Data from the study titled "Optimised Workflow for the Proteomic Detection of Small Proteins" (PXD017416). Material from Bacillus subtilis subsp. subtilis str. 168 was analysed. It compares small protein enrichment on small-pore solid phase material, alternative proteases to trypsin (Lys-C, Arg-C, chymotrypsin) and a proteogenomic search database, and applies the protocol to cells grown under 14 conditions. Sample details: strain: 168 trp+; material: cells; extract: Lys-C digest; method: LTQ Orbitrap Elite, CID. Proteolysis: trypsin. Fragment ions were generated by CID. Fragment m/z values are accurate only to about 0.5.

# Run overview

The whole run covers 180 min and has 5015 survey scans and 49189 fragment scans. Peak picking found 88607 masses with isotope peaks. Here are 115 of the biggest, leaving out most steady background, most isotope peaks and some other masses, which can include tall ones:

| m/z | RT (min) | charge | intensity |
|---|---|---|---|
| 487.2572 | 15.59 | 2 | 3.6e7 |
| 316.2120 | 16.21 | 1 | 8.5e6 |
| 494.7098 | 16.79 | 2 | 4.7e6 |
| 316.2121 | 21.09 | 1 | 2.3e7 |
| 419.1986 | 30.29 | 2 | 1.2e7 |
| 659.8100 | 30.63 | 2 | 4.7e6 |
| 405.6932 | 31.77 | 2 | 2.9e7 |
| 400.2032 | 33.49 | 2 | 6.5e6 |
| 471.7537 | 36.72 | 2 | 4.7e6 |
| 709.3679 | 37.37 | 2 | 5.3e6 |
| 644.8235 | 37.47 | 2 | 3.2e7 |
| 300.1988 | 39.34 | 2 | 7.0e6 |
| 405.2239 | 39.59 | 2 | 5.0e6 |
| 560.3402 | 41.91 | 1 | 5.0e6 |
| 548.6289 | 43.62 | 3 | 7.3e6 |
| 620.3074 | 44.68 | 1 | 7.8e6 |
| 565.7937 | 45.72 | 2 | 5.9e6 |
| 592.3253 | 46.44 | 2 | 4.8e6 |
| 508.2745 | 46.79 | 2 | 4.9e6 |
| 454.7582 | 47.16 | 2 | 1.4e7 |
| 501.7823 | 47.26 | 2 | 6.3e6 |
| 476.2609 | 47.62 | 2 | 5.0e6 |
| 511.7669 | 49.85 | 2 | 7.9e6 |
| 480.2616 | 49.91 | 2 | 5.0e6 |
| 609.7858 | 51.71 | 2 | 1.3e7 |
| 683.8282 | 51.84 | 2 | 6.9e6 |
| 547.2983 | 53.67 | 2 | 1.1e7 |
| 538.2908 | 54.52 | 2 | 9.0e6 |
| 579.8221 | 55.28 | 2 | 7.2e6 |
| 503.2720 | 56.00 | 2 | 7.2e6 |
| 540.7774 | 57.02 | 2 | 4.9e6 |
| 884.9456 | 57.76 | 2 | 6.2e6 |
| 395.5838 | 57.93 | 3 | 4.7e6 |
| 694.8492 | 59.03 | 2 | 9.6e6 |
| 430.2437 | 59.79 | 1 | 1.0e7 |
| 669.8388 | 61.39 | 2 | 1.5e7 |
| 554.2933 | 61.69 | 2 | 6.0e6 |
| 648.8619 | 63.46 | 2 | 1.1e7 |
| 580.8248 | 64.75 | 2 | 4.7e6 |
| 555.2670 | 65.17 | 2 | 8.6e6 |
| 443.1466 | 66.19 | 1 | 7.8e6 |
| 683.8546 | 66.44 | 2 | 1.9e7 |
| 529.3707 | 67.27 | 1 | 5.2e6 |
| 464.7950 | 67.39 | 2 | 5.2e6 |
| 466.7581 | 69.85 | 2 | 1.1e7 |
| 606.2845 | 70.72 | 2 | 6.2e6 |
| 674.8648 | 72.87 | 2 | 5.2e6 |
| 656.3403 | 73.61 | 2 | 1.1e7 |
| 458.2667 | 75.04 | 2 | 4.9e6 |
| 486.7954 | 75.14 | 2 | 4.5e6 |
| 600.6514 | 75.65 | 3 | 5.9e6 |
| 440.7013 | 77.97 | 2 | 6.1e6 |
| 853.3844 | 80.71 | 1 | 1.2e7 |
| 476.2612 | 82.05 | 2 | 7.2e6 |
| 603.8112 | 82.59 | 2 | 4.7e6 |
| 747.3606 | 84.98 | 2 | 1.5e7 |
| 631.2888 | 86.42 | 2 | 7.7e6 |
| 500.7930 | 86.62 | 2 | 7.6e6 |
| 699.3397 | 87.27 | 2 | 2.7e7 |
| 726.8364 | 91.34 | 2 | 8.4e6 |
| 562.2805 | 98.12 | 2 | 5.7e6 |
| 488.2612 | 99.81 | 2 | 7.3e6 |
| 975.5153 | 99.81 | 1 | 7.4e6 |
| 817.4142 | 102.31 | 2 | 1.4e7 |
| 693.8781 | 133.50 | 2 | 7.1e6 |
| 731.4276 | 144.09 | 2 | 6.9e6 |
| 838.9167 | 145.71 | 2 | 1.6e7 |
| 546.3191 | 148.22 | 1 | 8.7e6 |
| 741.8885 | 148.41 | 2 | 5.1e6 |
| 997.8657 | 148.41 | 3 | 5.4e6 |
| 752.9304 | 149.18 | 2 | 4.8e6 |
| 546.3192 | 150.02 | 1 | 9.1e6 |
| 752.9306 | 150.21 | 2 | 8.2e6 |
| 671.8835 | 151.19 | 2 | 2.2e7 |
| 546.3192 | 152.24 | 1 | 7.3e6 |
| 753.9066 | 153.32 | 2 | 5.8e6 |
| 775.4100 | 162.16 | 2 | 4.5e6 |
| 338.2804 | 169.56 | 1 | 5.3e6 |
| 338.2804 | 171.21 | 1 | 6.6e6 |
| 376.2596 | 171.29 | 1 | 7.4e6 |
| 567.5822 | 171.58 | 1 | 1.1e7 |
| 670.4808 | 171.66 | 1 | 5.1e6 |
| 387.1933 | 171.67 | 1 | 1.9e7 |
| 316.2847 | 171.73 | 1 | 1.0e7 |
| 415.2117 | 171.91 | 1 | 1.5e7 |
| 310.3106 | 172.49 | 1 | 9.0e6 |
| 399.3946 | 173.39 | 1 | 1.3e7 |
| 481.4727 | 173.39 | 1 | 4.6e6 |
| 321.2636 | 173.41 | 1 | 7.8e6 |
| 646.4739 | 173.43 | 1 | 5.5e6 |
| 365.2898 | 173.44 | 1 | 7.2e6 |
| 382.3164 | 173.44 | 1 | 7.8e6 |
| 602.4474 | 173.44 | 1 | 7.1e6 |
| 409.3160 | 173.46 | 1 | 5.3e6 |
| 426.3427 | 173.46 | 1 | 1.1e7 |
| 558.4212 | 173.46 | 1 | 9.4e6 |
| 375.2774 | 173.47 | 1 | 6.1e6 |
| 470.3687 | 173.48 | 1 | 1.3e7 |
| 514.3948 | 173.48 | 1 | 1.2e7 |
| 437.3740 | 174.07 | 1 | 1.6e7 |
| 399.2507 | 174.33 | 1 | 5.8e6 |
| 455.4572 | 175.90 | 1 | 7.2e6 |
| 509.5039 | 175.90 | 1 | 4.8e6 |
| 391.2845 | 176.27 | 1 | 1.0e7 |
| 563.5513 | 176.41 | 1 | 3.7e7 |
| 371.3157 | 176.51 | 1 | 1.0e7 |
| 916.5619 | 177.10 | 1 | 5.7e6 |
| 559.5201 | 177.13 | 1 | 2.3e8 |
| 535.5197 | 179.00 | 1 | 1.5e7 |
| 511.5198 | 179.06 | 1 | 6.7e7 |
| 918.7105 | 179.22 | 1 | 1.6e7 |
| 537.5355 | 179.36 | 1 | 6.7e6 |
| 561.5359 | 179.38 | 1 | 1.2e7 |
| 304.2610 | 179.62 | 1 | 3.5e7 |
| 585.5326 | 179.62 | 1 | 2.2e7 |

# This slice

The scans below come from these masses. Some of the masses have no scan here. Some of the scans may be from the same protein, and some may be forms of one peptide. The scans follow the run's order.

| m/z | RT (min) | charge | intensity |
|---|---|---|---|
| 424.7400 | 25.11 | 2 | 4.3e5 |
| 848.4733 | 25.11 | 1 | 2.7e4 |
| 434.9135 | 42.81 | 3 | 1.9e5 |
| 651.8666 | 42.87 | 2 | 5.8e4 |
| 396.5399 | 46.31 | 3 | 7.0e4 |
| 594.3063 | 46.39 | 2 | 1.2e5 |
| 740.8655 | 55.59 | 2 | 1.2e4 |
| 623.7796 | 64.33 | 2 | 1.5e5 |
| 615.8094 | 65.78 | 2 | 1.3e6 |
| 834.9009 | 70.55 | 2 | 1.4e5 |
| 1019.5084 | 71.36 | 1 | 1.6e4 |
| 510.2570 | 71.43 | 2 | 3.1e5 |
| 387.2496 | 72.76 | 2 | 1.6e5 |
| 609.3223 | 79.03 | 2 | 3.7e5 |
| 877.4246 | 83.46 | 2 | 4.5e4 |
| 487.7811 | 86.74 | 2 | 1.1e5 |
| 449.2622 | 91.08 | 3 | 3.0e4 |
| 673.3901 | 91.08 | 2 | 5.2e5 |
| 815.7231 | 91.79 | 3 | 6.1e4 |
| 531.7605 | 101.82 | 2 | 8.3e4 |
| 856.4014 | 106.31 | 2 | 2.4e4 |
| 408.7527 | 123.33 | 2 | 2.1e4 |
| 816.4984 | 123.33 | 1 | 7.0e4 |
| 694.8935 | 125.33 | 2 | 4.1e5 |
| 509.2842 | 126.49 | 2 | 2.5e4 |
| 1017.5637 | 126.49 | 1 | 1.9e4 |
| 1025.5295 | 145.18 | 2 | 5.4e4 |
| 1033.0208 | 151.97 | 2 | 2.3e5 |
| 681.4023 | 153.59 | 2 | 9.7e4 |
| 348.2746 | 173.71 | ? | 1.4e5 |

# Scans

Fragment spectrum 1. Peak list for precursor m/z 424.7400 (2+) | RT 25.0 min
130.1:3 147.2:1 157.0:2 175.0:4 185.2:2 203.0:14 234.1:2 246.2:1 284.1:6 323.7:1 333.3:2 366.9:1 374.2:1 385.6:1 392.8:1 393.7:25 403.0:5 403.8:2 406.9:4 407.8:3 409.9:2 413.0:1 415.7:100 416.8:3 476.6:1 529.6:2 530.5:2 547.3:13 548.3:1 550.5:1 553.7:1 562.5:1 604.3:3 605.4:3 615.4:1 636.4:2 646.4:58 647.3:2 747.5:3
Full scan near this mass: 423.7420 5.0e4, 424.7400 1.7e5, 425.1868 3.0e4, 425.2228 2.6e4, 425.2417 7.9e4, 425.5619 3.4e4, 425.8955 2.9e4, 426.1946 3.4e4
Putative IDs:
* TTVDVVSK | 99%
Identified fragments:
| m/z | ion |
|---|---|
| 234.1 | y2 |
| 547.3 | y5 |
| 646.4 | y6 |
| 747.5 | y7 |
| 203.0 | b2 |
| 130.1 | y1-NH3 |
| 185.2 | b2-H2O |
| 284.1 | b3-H2O |
| 175.0 | a2 |
| 415.7 | precursor-H2O++ |
| 548.3 | y5 isotope |
| 647.3 | y6 isotope |

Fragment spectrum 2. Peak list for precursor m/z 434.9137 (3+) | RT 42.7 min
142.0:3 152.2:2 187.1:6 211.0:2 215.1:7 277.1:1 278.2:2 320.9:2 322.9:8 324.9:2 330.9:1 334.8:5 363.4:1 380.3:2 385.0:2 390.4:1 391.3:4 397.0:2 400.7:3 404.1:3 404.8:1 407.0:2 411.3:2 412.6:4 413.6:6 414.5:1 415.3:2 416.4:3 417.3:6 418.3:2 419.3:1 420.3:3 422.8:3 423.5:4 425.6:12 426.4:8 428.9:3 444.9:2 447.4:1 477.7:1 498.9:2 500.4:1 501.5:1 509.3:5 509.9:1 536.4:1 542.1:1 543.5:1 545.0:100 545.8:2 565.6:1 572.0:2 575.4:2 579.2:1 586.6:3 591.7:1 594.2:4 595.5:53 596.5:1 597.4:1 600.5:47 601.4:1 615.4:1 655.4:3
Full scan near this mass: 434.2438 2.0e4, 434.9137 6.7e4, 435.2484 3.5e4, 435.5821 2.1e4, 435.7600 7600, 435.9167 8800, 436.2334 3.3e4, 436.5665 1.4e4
Putative IDs:
* LTAEEAIQTAKK | 99%
Identified fragments:
| m/z | ion |
|---|---|
| 380.3 | y7++ |
| 444.9 | y8++ |
| 509.3 | y9++ |
| 545.0 | y10++ |
| 595.5 | y11++ |
| 215.1 | b2 |
| 415.3 | b4 |
| 187.1 | a2 |

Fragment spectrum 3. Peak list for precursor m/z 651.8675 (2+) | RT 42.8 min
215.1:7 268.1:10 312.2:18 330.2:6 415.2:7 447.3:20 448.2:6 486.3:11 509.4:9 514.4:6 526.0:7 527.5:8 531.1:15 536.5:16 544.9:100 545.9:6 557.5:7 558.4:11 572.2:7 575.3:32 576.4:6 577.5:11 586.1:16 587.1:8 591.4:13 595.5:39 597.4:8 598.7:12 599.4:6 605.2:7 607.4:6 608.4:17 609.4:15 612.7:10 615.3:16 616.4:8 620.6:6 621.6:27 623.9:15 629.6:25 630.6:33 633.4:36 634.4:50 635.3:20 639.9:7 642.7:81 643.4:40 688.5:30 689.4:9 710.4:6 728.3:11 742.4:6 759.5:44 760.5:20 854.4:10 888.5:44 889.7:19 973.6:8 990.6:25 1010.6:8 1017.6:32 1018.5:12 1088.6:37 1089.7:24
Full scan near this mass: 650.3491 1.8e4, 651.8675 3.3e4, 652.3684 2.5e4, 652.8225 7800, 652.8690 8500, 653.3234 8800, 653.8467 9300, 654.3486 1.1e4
The same neutral mass as scan 2, at another charge and at about the same time. Recurring here: that scan's b2, b4, y9++, y10++ and y11++.
Putative IDs:
* LTAEEAIQTAKK | 99%
Identified fragments:
| m/z | ion |
|---|---|
| 447.3 | y4 |
| 575.3 | y5 |
| 688.5 | y6 |
| 759.5 | y7 |
| 888.5 | y8 |
| 1017.6 | y9 |
| 509.4 | y9++ |
| 1088.6 | y10 |
| 544.9 | y10++ |
| 595.5 | y11++ |
| 215.1 | b2 |
| 415.2 | b4 |
| 615.3 | b6 |
| 728.3 | b7 |
| 558.4 | y5-NH3 |
| 742.4 | y7-NH3 |
| 268.1 | b3-H2O |
| 597.4 | b6-H2O |
| 710.4 | b7-H2O |
| 1010.6 | b10-H2O |
| 642.7 | precursor-H2O++ |
| 448.2 | y4 isotope |
| 576.4 | y5 isotope |
| 616.4 | b6 isotope |
| 689.4 | y6 isotope |
| 760.5 | y7 isotope |
| 889.7 | y8 isotope |
| 1018.5 | y9 isotope |
| 1089.7 | y10 isotope |

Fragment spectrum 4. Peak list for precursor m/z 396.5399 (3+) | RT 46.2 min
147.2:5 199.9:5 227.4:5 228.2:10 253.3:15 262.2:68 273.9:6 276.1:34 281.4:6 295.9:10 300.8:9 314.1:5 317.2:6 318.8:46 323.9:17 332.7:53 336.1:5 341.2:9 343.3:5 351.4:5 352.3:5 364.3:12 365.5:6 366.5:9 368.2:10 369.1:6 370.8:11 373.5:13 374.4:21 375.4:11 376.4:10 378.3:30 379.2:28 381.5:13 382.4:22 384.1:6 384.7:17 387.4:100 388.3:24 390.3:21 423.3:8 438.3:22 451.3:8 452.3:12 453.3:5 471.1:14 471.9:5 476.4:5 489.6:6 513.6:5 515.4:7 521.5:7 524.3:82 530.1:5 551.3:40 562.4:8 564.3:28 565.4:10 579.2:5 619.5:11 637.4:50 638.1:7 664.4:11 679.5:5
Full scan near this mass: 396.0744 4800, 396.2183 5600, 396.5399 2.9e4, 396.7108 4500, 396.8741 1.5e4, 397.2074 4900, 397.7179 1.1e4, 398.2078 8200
Putative IDs:
* GHNEIITEFK | 99%
Identified fragments:
| m/z | ion |
|---|---|
| 147.2 | y1 |
| 423.3 | y3 |
| 524.3 | y4 |
| 637.4 | y5 |
| 438.3 | b4 |
| 551.3 | b5 |
| 276.1 | b5++ |
| 664.4 | b6 |
| 332.7 | b6++ |
| 521.5 | b9++ |
| 323.9 | b6-H2O++ |
| 374.4 | b7-H2O++ |

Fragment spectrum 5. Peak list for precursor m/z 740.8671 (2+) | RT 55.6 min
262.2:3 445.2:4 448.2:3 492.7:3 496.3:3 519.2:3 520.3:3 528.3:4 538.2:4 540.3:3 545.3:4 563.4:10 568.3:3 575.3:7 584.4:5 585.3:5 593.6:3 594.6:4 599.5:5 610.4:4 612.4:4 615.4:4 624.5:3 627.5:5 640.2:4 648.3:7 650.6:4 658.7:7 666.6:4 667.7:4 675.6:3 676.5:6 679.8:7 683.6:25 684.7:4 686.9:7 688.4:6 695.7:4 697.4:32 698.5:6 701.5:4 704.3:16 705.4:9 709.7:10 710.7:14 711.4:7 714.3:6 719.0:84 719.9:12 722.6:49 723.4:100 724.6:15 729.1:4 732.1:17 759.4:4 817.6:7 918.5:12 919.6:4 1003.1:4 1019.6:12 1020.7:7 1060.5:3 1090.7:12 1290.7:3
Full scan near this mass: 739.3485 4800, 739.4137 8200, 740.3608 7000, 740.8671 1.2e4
Putative IDs:
* FNEATTLENSNLK | 99%
Identified fragments:
| m/z | ion |
|---|---|
| 575.3 | y5 |
| 704.3 | y6 |
| 817.6 | y7 |
| 918.5 | y8 |
| 1019.6 | y9 |
| 1090.7 | y10 |
| 610.4 | y11++ |
| 262.2 | b2 |
| 563.4 | b5 |
| 445.2 | b4-NH3 |
| 545.3 | b5-H2O |
| 759.4 | b7-H2O |
| 732.1 | precursor-H2O++ |
| 705.4 | y6 isotope |
| 919.6 | y8 isotope |

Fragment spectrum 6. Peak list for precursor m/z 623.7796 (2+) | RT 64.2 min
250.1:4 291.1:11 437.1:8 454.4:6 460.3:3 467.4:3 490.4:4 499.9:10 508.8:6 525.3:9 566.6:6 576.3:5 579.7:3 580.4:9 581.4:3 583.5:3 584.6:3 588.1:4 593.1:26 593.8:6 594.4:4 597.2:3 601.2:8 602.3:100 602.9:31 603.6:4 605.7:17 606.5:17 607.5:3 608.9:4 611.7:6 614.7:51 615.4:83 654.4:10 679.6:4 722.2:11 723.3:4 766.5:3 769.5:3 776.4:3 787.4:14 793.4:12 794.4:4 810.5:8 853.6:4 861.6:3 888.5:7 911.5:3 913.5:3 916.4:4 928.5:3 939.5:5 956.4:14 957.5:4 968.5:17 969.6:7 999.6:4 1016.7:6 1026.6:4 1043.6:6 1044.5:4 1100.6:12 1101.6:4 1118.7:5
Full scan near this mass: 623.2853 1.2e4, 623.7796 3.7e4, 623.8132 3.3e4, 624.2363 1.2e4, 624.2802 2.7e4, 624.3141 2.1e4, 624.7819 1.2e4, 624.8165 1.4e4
Putative IDs:
* [Carbamyl]-MRFDEAYSGK | 85%
Identified fragments:
| m/z | ion |
|---|---|
| 291.1 | y3 |
| 454.4 | y4 |
| 525.3 | y5 |
| 654.4 | y6 |
| 769.5 | y7 |
| 916.4 | y8 |
| 593.1 | b4 |
| 722.2 | b5 |
| 793.4 | b6 |
| 956.4 | b7 |
| 1043.6 | b8 |
| 1100.6 | b9 |
| 437.1 | y4-NH3 |
| 460.3 | b3-H2O |
| 576.3 | b4-NH3 |
| 776.4 | b6-NH3 |
| 939.5 | b7-NH3 |
| 1026.6 | b8-NH3 |
| 614.7 | precursor-H2O++ |
| 723.3 | b5 isotope |
| 794.4 | b6 isotope |
| 957.5 | b7 isotope |
| 1044.5 | b8 isotope |
| 1101.6 | b9 isotope |

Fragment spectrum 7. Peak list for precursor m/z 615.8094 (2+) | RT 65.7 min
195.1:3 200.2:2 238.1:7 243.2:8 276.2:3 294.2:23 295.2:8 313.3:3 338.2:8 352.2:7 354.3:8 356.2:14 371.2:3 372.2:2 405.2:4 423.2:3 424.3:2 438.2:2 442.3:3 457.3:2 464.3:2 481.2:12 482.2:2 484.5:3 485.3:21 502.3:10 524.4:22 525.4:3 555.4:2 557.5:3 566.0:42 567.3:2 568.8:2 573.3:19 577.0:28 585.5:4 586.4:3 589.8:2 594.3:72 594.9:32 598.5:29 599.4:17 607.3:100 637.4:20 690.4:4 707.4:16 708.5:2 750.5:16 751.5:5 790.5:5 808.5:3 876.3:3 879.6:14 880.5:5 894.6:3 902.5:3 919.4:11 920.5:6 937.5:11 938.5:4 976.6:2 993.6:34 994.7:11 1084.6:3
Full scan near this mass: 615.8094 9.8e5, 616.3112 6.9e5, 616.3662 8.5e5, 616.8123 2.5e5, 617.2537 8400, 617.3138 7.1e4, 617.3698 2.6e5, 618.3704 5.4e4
Relative to scan 4, the neutral mass is about 43.01 Da heavier. Shared peaks include that scan's y3, y4 and y5. Moved by the same mass, divided by the ion's charge: that scan's b4 to 481.2, b5 to 594.3, b6 to 707.4, b6++ to 354.3.
Putative IDs:
* [Carbamyl]-GHNEIITEFK | 85%
Identified fragments:
| m/z | ion |
|---|---|
| 294.2 | y2 |
| 423.2 | y3 |
| 524.4 | y4 |
| 637.4 | y5 |
| 750.5 | y6 |
| 879.6 | y7 |
| 993.6 | y8 |
| 566.0 | y9++ |
| 238.1 | b2 |
| 352.2 | b3 |
| 481.2 | b4 |
| 594.3 | b5 |
| 707.4 | b6 |
| 354.3 | b6++ |
| 808.5 | b7 |
| 937.5 | b8 |
| 1084.6 | b9 |
| 276.2 | y2-H2O |
| 976.6 | y8-NH3 |
| 464.3 | b4-NH3 |
| 690.4 | b6-NH3 |
| 790.5 | b7-H2O |
| 919.4 | b8-H2O |
| 482.2 | b4 isotope |
| 525.4 | y4 isotope |
| 708.5 | b6 isotope |
| 751.5 | y6 isotope |
| 880.5 | y7 isotope |
| 938.5 | b8 isotope |
| 994.7 | y8 isotope |

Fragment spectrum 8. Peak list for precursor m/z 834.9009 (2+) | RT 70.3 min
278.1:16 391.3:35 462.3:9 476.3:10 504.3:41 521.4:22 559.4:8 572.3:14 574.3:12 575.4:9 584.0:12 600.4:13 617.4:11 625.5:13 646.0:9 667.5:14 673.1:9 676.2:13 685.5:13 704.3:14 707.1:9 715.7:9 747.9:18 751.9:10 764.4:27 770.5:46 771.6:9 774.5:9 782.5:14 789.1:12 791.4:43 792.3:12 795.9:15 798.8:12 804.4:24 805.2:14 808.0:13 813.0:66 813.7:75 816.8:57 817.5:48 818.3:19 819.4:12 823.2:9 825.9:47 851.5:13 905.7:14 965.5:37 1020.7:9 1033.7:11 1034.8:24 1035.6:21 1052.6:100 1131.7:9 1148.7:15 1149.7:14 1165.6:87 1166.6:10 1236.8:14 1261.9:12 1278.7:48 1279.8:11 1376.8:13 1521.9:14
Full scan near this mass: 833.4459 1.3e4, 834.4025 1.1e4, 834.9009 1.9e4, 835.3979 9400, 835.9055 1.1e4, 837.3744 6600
Putative IDs:
* YNIILSNSDQNMEK | 99%
Identified fragments:
| m/z | ion |
|---|---|
| 521.4 | y4 |
| 764.4 | y6 |
| 851.5 | y7 |
| 965.5 | y8 |
| 1052.6 | y9 |
| 1165.6 | y10 |
| 1278.7 | y11 |
| 278.1 | b2 |
| 391.3 | b3 |
| 504.3 | b4 |
| 617.4 | b5 |
| 905.7 | b8 |
| 1020.7 | b9 |
| 1148.7 | b10 |
| 600.4 | b5-NH3 |
| 1376.8 | b12-NH3 |
| 476.3 | a4 |
| 825.9 | precursor-H2O++ |
| 1149.7 | b10 isotope |
| 1166.6 | y10 isotope |
| 1279.8 | y11 isotope |

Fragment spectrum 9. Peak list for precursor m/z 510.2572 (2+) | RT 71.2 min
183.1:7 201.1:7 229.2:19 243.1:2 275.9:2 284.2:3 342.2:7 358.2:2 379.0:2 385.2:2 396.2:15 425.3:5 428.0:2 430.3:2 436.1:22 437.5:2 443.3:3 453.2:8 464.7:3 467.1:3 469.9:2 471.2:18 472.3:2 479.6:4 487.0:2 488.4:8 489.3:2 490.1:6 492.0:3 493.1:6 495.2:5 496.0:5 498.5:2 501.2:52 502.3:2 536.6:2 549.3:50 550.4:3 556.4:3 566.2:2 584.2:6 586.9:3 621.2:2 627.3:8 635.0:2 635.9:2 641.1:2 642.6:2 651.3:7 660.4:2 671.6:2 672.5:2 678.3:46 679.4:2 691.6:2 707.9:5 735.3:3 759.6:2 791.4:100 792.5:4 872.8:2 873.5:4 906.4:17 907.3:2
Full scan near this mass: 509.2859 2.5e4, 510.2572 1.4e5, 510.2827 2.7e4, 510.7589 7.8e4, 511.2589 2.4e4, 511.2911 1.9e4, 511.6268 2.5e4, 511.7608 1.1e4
Putative IDs:
* LDLELC[Carbamidomethyl]EK | 99%
Identified fragments:
| m/z | ion |
|---|---|
| 436.1 | y3 |
| 549.3 | y4 |
| 678.3 | y5 |
| 791.4 | y6 |
| 396.2 | y6++ |
| 906.4 | y7 |
| 229.2 | b2 |
| 342.2 | b3 |
| 471.2 | b4 |
| 584.2 | b5 |
| 873.5 | b7 |
| 453.2 | b4-H2O |
| 201.1 | a2 |
| 443.3 | a4 |
| 556.4 | a5 |
| 501.2 | precursor-H2O++ |
| 472.3 | b4 isotope |
| 550.4 | y4 isotope |
| 679.4 | y5 isotope |
| 792.5 | y6 isotope |
| 907.3 | y7 isotope |

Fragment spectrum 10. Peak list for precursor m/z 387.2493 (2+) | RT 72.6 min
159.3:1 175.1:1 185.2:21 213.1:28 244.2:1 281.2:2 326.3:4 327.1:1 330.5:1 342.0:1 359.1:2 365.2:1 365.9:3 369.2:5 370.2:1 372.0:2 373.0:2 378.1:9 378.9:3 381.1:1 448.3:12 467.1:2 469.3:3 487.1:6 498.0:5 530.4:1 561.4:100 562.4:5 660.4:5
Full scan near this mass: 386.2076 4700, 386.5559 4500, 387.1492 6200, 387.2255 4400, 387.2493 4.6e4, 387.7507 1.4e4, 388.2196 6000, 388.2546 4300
Putative IDs:
* IVLGFPK | 98%
Identified fragments:
| m/z | ion |
|---|---|
| 244.2 | y2 |
| 448.3 | y4 |
| 561.4 | y5 |
| 660.4 | y6 |
| 213.1 | b2 |
| 326.3 | b3 |
| 530.4 | b5 |
| 185.2 | a2 |
| 378.1 | precursor-H2O++ |
| 562.4 | y5 isotope |

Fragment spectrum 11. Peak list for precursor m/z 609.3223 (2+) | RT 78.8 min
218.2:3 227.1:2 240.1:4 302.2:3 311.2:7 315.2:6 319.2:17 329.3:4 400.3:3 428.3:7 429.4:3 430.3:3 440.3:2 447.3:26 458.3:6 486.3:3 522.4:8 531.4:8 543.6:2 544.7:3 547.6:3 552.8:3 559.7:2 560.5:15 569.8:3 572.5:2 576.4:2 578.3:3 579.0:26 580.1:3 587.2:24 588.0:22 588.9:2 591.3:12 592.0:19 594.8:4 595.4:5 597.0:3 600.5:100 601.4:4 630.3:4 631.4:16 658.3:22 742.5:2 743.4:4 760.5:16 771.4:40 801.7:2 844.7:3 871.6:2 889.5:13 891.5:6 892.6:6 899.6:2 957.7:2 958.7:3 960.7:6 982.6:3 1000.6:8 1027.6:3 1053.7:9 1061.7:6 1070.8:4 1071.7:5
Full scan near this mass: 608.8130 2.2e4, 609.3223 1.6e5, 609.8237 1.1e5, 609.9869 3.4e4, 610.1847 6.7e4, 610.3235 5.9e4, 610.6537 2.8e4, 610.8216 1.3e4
Putative IDs:
* [Carbamyl]-LTAEEAIQTAK | 90%
Identified fragments:
| m/z | ion |
|---|---|
| 218.2 | y2 |
| 319.2 | y3 |
| 447.3 | y4 |
| 560.5 | y5 |
| 631.4 | y6 |
| 760.5 | y7 |
| 889.5 | y8 |
| 960.7 | y9 |
| 1061.7 | y10 |
| 531.4 | y10++ |
| 329.3 | b3 |
| 458.3 | b4 |
| 587.2 | b5 |
| 658.3 | b6 |
| 771.4 | b7 |
| 899.6 | b8 |
| 1000.6 | b9 |
| 1071.7 | b10 |
| 302.2 | y3-NH3 |
| 742.5 | y7-H2O |
| 240.1 | b2-H2O |
| 311.2 | b3-H2O |
| 440.3 | b4-H2O |
| 982.6 | b9-H2O |
| 1053.7 | b10-H2O |
| 600.5 | precursor-H2O++ |

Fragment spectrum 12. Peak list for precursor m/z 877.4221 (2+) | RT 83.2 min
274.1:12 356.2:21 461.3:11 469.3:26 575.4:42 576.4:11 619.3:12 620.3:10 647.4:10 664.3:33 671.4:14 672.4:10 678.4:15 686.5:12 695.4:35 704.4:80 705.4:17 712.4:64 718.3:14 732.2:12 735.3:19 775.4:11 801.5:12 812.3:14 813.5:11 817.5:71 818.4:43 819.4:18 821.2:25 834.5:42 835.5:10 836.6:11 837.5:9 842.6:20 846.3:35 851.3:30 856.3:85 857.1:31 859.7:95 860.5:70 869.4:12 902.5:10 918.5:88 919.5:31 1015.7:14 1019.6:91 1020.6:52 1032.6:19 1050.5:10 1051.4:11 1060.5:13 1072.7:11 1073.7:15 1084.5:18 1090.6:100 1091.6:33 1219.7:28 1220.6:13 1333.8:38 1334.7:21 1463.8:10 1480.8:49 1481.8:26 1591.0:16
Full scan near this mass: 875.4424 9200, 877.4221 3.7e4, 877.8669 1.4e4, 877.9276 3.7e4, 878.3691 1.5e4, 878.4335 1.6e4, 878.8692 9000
Relative to scan 5, this peptide measures about 273.11 Da heavier. Shared peaks include scan 5's y5, y6, y7, y8, y9 and y10. Shifted by that mass: scan 5's b5 to 836.6 (b7 here).
Putative IDs:
* LC[Carbamidomethyl]FNEATTLENSNLK | 99%
Identified fragments:
| m/z | ion |
|---|---|
| 461.3 | y4 |
| 575.4 | y5 |
| 704.4 | y6 |
| 817.5 | y7 |
| 918.5 | y8 |
| 1019.6 | y9 |
| 1090.6 | y10 |
| 1219.7 | y11 |
| 1333.8 | y12 |
| 1480.8 | y13 |
| 821.2 | y14++ |
| 274.1 | b2 |
| 664.3 | b5 |
| 735.3 | b6 |
| 836.6 | b7 |
| 1050.5 | b9 |
| 356.2 | y3-H2O |
| 1072.7 | y10-H2O |
| 1463.8 | y13-NH3 |
| 647.4 | b5-NH3 |
| 718.3 | b6-NH3 |
| 1032.6 | b9-H2O |
| 576.4 | y5 isotope |
| 705.4 | y6 isotope |
| 818.4 | y7 isotope |
| 919.5 | y8 isotope |
| 1020.6 | y9 isotope |
| 1091.6 | y10 isotope |
| 1220.6 | y11 isotope |
| 1334.7 | y12 isotope |
| 1481.8 | y13 isotope |

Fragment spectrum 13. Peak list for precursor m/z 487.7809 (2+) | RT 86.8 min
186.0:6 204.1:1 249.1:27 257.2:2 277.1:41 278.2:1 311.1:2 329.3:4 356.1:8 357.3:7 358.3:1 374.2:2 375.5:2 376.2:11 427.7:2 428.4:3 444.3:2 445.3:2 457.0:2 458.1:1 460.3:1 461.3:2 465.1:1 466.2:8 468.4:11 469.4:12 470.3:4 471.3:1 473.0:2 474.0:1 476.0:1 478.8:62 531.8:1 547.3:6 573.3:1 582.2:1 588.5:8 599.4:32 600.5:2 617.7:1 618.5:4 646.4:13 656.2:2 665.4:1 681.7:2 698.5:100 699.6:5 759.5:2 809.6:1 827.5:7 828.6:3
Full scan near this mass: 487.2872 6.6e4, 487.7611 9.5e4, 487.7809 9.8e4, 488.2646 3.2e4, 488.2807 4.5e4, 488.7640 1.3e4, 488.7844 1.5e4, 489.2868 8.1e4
Putative IDs:
* FEVLEPLK | 99%
Identified fragments:
| m/z | ion |
|---|---|
| 357.3 | y3 |
| 599.4 | y5 |
| 698.5 | y6 |
| 827.5 | y7 |
| 277.1 | b2 |
| 376.2 | b3 |
| 618.5 | b5 |
| 468.4 | y4-H2O |
| 469.4 | y4-NH3 |
| 249.1 | a2 |
| 478.8 | precursor-H2O++ |
| 470.3 | y4-NH3 isotope |
| 699.6 | y6 isotope |

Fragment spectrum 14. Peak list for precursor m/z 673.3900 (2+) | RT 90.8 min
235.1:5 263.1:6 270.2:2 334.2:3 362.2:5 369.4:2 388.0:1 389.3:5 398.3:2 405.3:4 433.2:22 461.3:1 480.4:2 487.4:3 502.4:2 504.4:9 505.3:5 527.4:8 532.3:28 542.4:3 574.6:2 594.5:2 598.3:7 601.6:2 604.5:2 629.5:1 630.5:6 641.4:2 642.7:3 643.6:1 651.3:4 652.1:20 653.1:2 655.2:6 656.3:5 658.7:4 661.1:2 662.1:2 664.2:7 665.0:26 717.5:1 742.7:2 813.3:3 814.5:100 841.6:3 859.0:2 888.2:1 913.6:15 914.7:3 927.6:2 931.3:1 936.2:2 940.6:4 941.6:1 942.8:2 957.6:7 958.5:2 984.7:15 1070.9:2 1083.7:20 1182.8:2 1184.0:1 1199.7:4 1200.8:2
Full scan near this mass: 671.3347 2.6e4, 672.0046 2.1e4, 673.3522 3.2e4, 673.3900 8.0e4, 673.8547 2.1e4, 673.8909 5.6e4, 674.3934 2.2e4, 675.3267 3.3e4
Putative IDs:
* YVVAVPLVTEQK | 99%
Identified fragments:
| m/z | ion |
|---|---|
| 505.3 | y4 |
| 814.5 | y7 |
| 913.6 | y8 |
| 984.7 | y9 |
| 1083.7 | y10 |
| 542.4 | y10++ |
| 263.1 | b2 |
| 362.2 | b3 |
| 433.2 | b4 |
| 532.3 | b5 |
| 841.6 | b8 |
| 1199.7 | b11 |
| 235.1 | a2 |
| 334.2 | a3 |
| 405.3 | a4 |
| 504.4 | a5 |
| 914.7 | y8 isotope |
| 1200.8 | b11 isotope |

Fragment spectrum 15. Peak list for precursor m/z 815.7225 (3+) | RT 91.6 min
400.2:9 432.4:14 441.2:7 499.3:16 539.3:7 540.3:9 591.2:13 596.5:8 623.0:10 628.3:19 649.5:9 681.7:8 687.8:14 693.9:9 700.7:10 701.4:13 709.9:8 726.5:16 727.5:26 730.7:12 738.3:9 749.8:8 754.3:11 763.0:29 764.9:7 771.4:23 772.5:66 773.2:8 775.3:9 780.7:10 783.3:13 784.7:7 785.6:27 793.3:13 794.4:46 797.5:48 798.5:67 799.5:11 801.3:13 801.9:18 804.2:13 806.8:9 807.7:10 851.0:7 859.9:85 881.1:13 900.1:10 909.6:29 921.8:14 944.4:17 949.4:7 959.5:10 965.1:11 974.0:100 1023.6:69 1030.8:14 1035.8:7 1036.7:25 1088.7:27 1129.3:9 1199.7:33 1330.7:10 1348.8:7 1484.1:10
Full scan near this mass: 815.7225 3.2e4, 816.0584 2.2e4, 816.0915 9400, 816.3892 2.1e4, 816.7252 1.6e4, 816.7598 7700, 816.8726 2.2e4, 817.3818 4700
Putative IDs:
* [Carbamyl]-GADLVEVAPVYDHSEQTANTASK | 35%
Identified fragments:
| m/z | ion |
|---|---|
| 949.4 | y9 |
| 1036.7 | y10 |
| 726.5 | y13++ |
| 859.9 | y16++ |
| 909.6 | y17++ |
| 974.0 | y18++ |
| 1023.6 | y19++ |
| 400.2 | b4 |
| 499.3 | b5 |
| 628.3 | b6 |
| 727.5 | b7 |
| 798.5 | b8 |
| 851.0 | y16-H2O++ |
| 965.1 | y18-H2O++ |
| 799.5 | b8 isotope |

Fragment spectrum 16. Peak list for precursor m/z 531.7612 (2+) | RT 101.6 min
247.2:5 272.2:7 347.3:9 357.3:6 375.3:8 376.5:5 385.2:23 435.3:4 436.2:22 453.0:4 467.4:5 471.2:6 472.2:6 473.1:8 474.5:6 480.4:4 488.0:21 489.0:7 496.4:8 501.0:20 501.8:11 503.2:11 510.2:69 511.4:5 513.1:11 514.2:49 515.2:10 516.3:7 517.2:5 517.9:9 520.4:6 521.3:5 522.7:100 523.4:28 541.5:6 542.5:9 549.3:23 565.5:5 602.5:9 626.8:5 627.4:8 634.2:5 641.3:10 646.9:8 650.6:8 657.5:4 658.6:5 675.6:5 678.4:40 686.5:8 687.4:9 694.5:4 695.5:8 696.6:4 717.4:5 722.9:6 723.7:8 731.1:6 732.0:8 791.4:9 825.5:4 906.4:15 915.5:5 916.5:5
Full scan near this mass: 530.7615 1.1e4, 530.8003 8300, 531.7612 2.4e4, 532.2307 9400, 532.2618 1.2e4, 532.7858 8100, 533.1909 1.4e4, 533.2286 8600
Against scan 9, the neutral mass is about 43.01 Da heavier. The peaks in common include that scan's y3, y4, y5, y6 and y7. Shifted by that mass: scan 9's b2 to 272.2, b3 to 385.2, b4 to 514.2, b5 to 627.4, b7 to 916.5.
Putative IDs:
* [Carbamyl]-LDLELC[Carbamidomethyl]EK | 90%
Identified fragments:
| m/z | ion |
|---|---|
| 436.2 | y3 |
| 549.3 | y4 |
| 678.4 | y5 |
| 791.4 | y6 |
| 906.4 | y7 |
| 272.2 | b2 |
| 385.2 | b3 |
| 514.2 | b4 |
| 627.4 | b5 |
| 916.5 | b7 |
| 357.3 | a3 |
| 522.7 | precursor-H2O++ |
| 515.2 | b4 isotope |

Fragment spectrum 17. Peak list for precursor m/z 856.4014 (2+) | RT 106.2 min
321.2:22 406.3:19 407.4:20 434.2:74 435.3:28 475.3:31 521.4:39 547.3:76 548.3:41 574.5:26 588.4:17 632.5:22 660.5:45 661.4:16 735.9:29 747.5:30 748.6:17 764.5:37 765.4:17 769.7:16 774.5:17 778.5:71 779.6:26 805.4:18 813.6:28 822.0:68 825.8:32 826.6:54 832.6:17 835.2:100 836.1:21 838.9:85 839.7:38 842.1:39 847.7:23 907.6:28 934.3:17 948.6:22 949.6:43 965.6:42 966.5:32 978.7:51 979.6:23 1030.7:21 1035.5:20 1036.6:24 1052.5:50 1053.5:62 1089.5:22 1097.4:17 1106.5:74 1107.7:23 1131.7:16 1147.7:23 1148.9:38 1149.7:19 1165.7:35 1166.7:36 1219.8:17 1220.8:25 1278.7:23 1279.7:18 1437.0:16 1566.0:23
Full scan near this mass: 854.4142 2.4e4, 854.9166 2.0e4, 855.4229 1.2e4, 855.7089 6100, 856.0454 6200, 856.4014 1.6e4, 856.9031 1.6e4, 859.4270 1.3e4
Against scan 8, this peptide measures about 43.00 Da heavier. Recurring here: scan 8's y4, y6, y8, y9, y10 and y11. Moved by the same mass: that scan's b2 to 321.2, b3 to 434.2, b4 to 547.3, b5 to 660.5, b8 to 948.6.
Putative IDs:
* [Carbamyl]-YNIILSNSDQNMEK | 90%
Identified fragments:
| m/z | ion |
|---|---|
| 407.4 | y3 |
| 521.4 | y4 |
| 764.5 | y6 |
| 965.6 | y8 |
| 1052.5 | y9 |
| 1165.7 | y10 |
| 1278.7 | y11 |
| 321.2 | b2 |
| 434.2 | b3 |
| 547.3 | b4 |
| 660.5 | b5 |
| 747.5 | b6 |
| 948.6 | b8 |
| 1566.0 | b13 |
| 1147.7 | y10-H2O |
| 574.5 | y10-H2O++ |
| 406.3 | a3 |
| 632.5 | a5 or y5-NH3 |
| 1035.5 | y9-NH3 or a9 |
| 847.7 | precursor-H2O++ |
| 435.3 | b3 isotope |
| 661.4 | b5 isotope |
| 748.6 | b6 isotope |
| 765.4 | y6 isotope |
| 966.5 | y8 isotope |
| 1279.7 | y11 isotope |

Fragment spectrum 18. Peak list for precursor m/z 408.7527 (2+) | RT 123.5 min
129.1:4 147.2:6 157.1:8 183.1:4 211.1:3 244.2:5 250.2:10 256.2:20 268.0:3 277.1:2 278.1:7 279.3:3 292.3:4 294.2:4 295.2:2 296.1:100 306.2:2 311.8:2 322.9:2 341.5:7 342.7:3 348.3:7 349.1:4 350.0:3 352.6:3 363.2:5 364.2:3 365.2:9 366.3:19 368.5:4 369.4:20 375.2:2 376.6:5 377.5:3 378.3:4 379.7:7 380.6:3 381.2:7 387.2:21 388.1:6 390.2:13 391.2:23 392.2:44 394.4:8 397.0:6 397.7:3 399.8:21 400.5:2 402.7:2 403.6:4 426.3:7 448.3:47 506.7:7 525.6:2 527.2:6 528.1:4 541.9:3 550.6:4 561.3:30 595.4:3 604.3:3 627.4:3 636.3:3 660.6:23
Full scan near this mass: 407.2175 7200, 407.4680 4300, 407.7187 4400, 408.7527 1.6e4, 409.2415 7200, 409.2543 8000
Relative to scan 10, this peptide measures about 43.01 Da heavier. Shared peaks include that scan's y2, y4, y5 and y6. Moved by the same mass: that scan's b2 to 256.2, b3 to 369.4.
Putative IDs:
* [Carbamyl]-IVLGFPK | 90%
Identified fragments:
| m/z | ion |
|---|---|
| 147.2 | y1 |
| 244.2 | y2 |
| 391.2 | y3 |
| 448.3 | y4 |
| 561.3 | y5 |
| 660.6 | y6 |
| 157.1 | b1 |
| 256.2 | b2 |
| 369.4 | b3 |
| 426.3 | b4 |
| 399.8 | precursor-H2O++ |

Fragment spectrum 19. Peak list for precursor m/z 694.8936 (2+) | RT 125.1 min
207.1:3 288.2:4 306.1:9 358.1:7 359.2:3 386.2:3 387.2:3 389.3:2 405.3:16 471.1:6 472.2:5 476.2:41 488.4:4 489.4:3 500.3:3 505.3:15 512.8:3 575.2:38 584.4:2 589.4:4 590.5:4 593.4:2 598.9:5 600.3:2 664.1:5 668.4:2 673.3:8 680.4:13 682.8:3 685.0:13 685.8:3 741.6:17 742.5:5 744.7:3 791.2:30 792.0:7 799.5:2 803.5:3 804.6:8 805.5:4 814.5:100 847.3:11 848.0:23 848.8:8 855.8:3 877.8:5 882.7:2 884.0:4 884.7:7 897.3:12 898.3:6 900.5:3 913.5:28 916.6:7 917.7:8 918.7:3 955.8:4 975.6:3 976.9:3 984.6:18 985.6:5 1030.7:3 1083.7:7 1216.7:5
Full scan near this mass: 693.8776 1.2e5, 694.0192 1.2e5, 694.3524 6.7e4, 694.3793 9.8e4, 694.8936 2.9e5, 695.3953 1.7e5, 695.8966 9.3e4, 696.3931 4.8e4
Relative to scan 14, this peptide measures about 43.01 Da heavier. The peaks in common include scan 14's y4, y7, y8, y9 and y10. Shifted by that mass: scan 14's b2 to 306.1, b3 to 405.3, b4 to 476.2, b5 to 575.2, b8 to 884.7.
Putative IDs:
* [Carbamyl]-YVVAVPLVTEQK | 90%
Identified fragments:
| m/z | ion |
|---|---|
| 505.3 | y4 |
| 814.5 | y7 |
| 913.5 | y8 |
| 984.6 | y9 |
| 1083.7 | y10 |
| 207.1 | b1 |
| 306.1 | b2 |
| 405.3 | b3 |
| 476.2 | b4 |
| 575.2 | b5 |
| 884.7 | b8 |
| 386.2 | y3-H2O |
| 288.2 | b2-H2O |

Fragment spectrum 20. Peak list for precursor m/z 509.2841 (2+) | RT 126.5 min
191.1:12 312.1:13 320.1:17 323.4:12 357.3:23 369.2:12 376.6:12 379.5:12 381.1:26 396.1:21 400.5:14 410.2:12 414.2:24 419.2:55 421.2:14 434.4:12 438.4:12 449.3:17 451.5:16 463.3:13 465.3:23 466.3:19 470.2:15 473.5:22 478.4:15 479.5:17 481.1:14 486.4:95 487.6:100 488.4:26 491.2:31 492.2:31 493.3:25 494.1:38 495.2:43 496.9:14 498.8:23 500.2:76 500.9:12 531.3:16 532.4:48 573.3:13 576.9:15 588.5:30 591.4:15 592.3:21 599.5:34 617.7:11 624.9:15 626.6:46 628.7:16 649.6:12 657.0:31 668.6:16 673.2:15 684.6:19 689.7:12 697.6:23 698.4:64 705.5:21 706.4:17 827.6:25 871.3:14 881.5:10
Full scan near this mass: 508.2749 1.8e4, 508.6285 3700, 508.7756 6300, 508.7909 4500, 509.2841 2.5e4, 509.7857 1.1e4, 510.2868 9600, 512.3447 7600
Against scan 13, this peptide measures about 43.01 Da heavier. Shared peaks include scan 13's y3, y5, y6 and y7. Moved by the same mass: scan 13's b2 to 320.1, b3 to 419.2.
Putative IDs:
* [Carbamyl]-FEVLEPLK | 90%
Identified fragments:
| m/z | ion |
|---|---|
| 357.3 | y3 |
| 486.4 | y4 |
| 599.5 | y5 |
| 698.4 | y6 |
| 827.6 | y7 |
| 191.1 | b1 |
| 320.1 | b2 |
| 419.2 | b3 |
| 532.4 | b4 |
| 500.2 | precursor-H2O++ |

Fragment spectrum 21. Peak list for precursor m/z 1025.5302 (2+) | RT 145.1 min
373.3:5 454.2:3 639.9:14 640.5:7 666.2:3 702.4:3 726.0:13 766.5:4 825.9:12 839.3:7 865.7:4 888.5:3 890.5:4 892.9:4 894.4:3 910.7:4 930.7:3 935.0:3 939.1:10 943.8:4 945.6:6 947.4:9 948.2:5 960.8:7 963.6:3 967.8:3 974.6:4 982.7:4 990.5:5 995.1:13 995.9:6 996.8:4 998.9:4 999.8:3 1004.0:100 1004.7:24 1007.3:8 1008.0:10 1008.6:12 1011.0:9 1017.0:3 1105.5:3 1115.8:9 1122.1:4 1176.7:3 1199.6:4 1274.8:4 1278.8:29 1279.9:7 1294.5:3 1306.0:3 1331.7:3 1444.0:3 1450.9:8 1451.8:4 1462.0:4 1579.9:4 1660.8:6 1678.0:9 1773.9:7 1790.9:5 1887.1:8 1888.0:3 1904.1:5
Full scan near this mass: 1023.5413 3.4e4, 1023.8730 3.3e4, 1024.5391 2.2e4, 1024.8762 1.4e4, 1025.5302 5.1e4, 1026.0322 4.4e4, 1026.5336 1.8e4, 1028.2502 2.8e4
Putative IDs:
* [Carbamyl]-INEAEGDYGLSRLSELIK | 85%
Identified fragments:
| m/z | ion |
|---|---|
| 373.3 | y3 |
| 702.4 | y6 |
| 945.6 | y8 |
| 1115.8 | y10 |
| 1278.8 | y11 |
| 639.9 | y11++ |
| 1450.9 | y13 |
| 726.0 | y13++ |
| 1579.9 | y14 |
| 825.9 | y15++ |
| 890.5 | y16++ |
| 947.4 | y17++ |
| 1105.5 | b10 |
| 1678.0 | b15 |
| 1790.9 | b16 |
| 1904.1 | b17 |
| 454.2 | b4-NH3 |
| 1331.7 | b12-NH3 |
| 1660.8 | b15-NH3 |
| 1773.9 | b16-NH3 |
| 1887.1 | b17-NH3 |
| 1279.9 | y11 isotope |
| 1451.8 | y13 isotope |
| 1888.0 | b17-NH3 isotope |

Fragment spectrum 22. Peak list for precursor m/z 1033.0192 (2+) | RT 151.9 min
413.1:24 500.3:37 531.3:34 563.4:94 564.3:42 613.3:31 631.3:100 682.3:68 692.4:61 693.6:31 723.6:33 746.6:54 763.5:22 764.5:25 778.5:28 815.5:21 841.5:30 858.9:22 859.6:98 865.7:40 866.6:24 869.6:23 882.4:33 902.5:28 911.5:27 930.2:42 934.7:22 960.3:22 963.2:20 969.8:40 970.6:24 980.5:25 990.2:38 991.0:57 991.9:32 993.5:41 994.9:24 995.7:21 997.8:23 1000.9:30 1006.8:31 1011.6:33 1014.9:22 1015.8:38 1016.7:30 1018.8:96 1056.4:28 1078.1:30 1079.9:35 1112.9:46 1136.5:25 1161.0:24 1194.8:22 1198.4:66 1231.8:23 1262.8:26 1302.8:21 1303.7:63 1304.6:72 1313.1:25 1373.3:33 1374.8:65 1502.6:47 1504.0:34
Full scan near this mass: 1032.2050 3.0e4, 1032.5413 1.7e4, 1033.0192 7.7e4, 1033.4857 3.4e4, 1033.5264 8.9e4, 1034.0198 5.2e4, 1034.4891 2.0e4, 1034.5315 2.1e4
Putative IDs:
* [Carbamyl]-SSVDVLTELSDIAEPYGVK | 35%
Identified fragments:
| m/z | ion |
|---|---|
| 563.4 | y5 |
| 692.4 | y6 |
| 763.5 | y7 |
| 531.3 | b5 |
| 1302.8 | b12 |
| 1502.6 | b14 |
| 564.3 | y5 isotope |
| 693.6 | y6 isotope |

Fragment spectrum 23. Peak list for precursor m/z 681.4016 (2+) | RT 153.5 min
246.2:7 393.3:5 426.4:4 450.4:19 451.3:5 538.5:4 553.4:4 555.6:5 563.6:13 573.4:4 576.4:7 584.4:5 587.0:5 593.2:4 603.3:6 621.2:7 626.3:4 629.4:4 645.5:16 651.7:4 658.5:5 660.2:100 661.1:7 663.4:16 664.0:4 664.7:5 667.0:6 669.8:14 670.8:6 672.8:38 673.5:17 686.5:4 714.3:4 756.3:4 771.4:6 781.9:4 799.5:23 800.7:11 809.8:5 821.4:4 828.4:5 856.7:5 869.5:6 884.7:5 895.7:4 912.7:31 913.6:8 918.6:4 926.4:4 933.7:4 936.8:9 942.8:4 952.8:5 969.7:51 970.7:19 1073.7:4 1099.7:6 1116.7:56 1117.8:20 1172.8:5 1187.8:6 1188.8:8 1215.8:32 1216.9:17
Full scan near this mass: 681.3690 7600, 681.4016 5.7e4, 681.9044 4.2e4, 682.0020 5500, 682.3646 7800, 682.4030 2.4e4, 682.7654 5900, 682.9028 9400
Putative IDs:
* [Carbamyl]-IIREMLLGFVK | 90%
Identified fragments:
| m/z | ion |
|---|---|
| 246.2 | y2 |
| 393.3 | y3 |
| 450.4 | y4 |
| 563.6 | y5 |
| 936.8 | y8 |
| 426.4 | b3 |
| 555.6 | b4 |
| 686.5 | b5 |
| 799.5 | b6 |
| 912.7 | b7 |
| 969.7 | b8 |
| 1116.7 | b9 |
| 1215.8 | b10 |
| 918.6 | y8-H2O |
| 1188.8 | y10-NH3 |
| 538.5 | b4-NH3 |
| 895.7 | b7-NH3 |
| 1099.7 | b9-NH3 |
| 884.7 | a7 |
| 672.8 | precursor-H2O++ |
| 451.3 | y4 isotope |
| 800.7 | b6 isotope |
| 913.6 | b7 isotope |
| 970.7 | b8 isotope |
| 1117.8 | b9 isotope |
| 1216.9 | b10 isotope |

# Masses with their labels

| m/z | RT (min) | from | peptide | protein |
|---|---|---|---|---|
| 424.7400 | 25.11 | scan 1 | TTVDVVSK | iolI |
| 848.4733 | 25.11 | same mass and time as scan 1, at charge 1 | TTVDVVSK | iolI |
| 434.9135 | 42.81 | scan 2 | LTAEEAIQTAKK | iolI |
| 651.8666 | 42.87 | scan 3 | LTAEEAIQTAKK | iolI |
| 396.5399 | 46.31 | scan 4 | GHNEIITEFK | iolI |
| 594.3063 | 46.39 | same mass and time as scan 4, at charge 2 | GHNEIITEFK | iolI |
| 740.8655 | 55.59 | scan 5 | FNEATTLENSNLK | iolI |
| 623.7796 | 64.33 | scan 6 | [Carbamyl]-MRFDEAYSGK | speB |
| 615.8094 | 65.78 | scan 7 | [Carbamyl]-GHNEIITEFK | iolI |
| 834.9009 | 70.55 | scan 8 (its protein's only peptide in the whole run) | YNIILSNSDQNMEK | ccpA (rests on one peptide) |
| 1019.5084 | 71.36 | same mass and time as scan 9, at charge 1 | LDLELC[Carbamidomethyl]EK | iolI |
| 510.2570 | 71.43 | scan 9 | LDLELC[Carbamidomethyl]EK | iolI |
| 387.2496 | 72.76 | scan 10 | IVLGFPK | yrrK |
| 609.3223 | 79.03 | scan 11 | [Carbamyl]-LTAEEAIQTAK | iolI |
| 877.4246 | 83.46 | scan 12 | LC[Carbamidomethyl]FNEATTLENSNLK | iolI |
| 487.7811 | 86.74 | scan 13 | FEVLEPLK | speB |
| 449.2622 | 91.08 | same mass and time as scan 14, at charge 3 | YVVAVPLVTEQK | iolI |
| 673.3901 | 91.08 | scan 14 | YVVAVPLVTEQK | iolI |
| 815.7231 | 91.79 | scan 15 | [Carbamyl]-GADLVEVAPVYDHSEQTANTASK (only a guess) | speB, if the peptide is right |
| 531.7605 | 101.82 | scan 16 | [Carbamyl]-LDLELC[Carbamidomethyl]EK | iolI |
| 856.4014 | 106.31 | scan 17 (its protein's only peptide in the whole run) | [Carbamyl]-YNIILSNSDQNMEK | ccpA (rests on one peptide) |
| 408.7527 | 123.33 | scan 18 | [Carbamyl]-IVLGFPK | yrrK |
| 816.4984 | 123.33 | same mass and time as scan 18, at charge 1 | [Carbamyl]-IVLGFPK | yrrK |
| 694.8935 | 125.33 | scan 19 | [Carbamyl]-YVVAVPLVTEQK | iolI |
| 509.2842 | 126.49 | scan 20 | [Carbamyl]-FEVLEPLK | speB |
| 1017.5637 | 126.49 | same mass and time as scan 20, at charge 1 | [Carbamyl]-FEVLEPLK | speB |
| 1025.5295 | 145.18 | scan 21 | [Carbamyl]-INEAEGDYGLSRLSELIK | yrrK |
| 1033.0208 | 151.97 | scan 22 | [Carbamyl]-SSVDVLTELSDIAEPYGVK (only a guess) | iolI, if the peptide is right |
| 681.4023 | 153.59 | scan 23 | [Carbamyl]-IIREMLLGFVK | speB |
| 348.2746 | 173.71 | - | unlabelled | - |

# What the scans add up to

- Scans 1, 2, 3, 4, 5, 7, 9, 11, 12, 14, 16 and 19: 8 peptides of Inosose isomerase (iolI, P42419). These scans cover residues 3-25, 78-87, 100-111 and 255-274 of its 278 residues. Scan 22 may belong here too.
- Scans 6, 13, 20 and 23: 3 peptides of Agmatinase (speB, P70999). These scans cover residues 1-10, 193-200 and 280-290 of its 290 residues. Scan 15 may belong here too.
- Scans 10, 18 and 21: 2 peptides of Putative pre-16S rRNA nuclease (yrrK, O34634). These scans cover residues 33-50 and 57-63 of its 138 residues.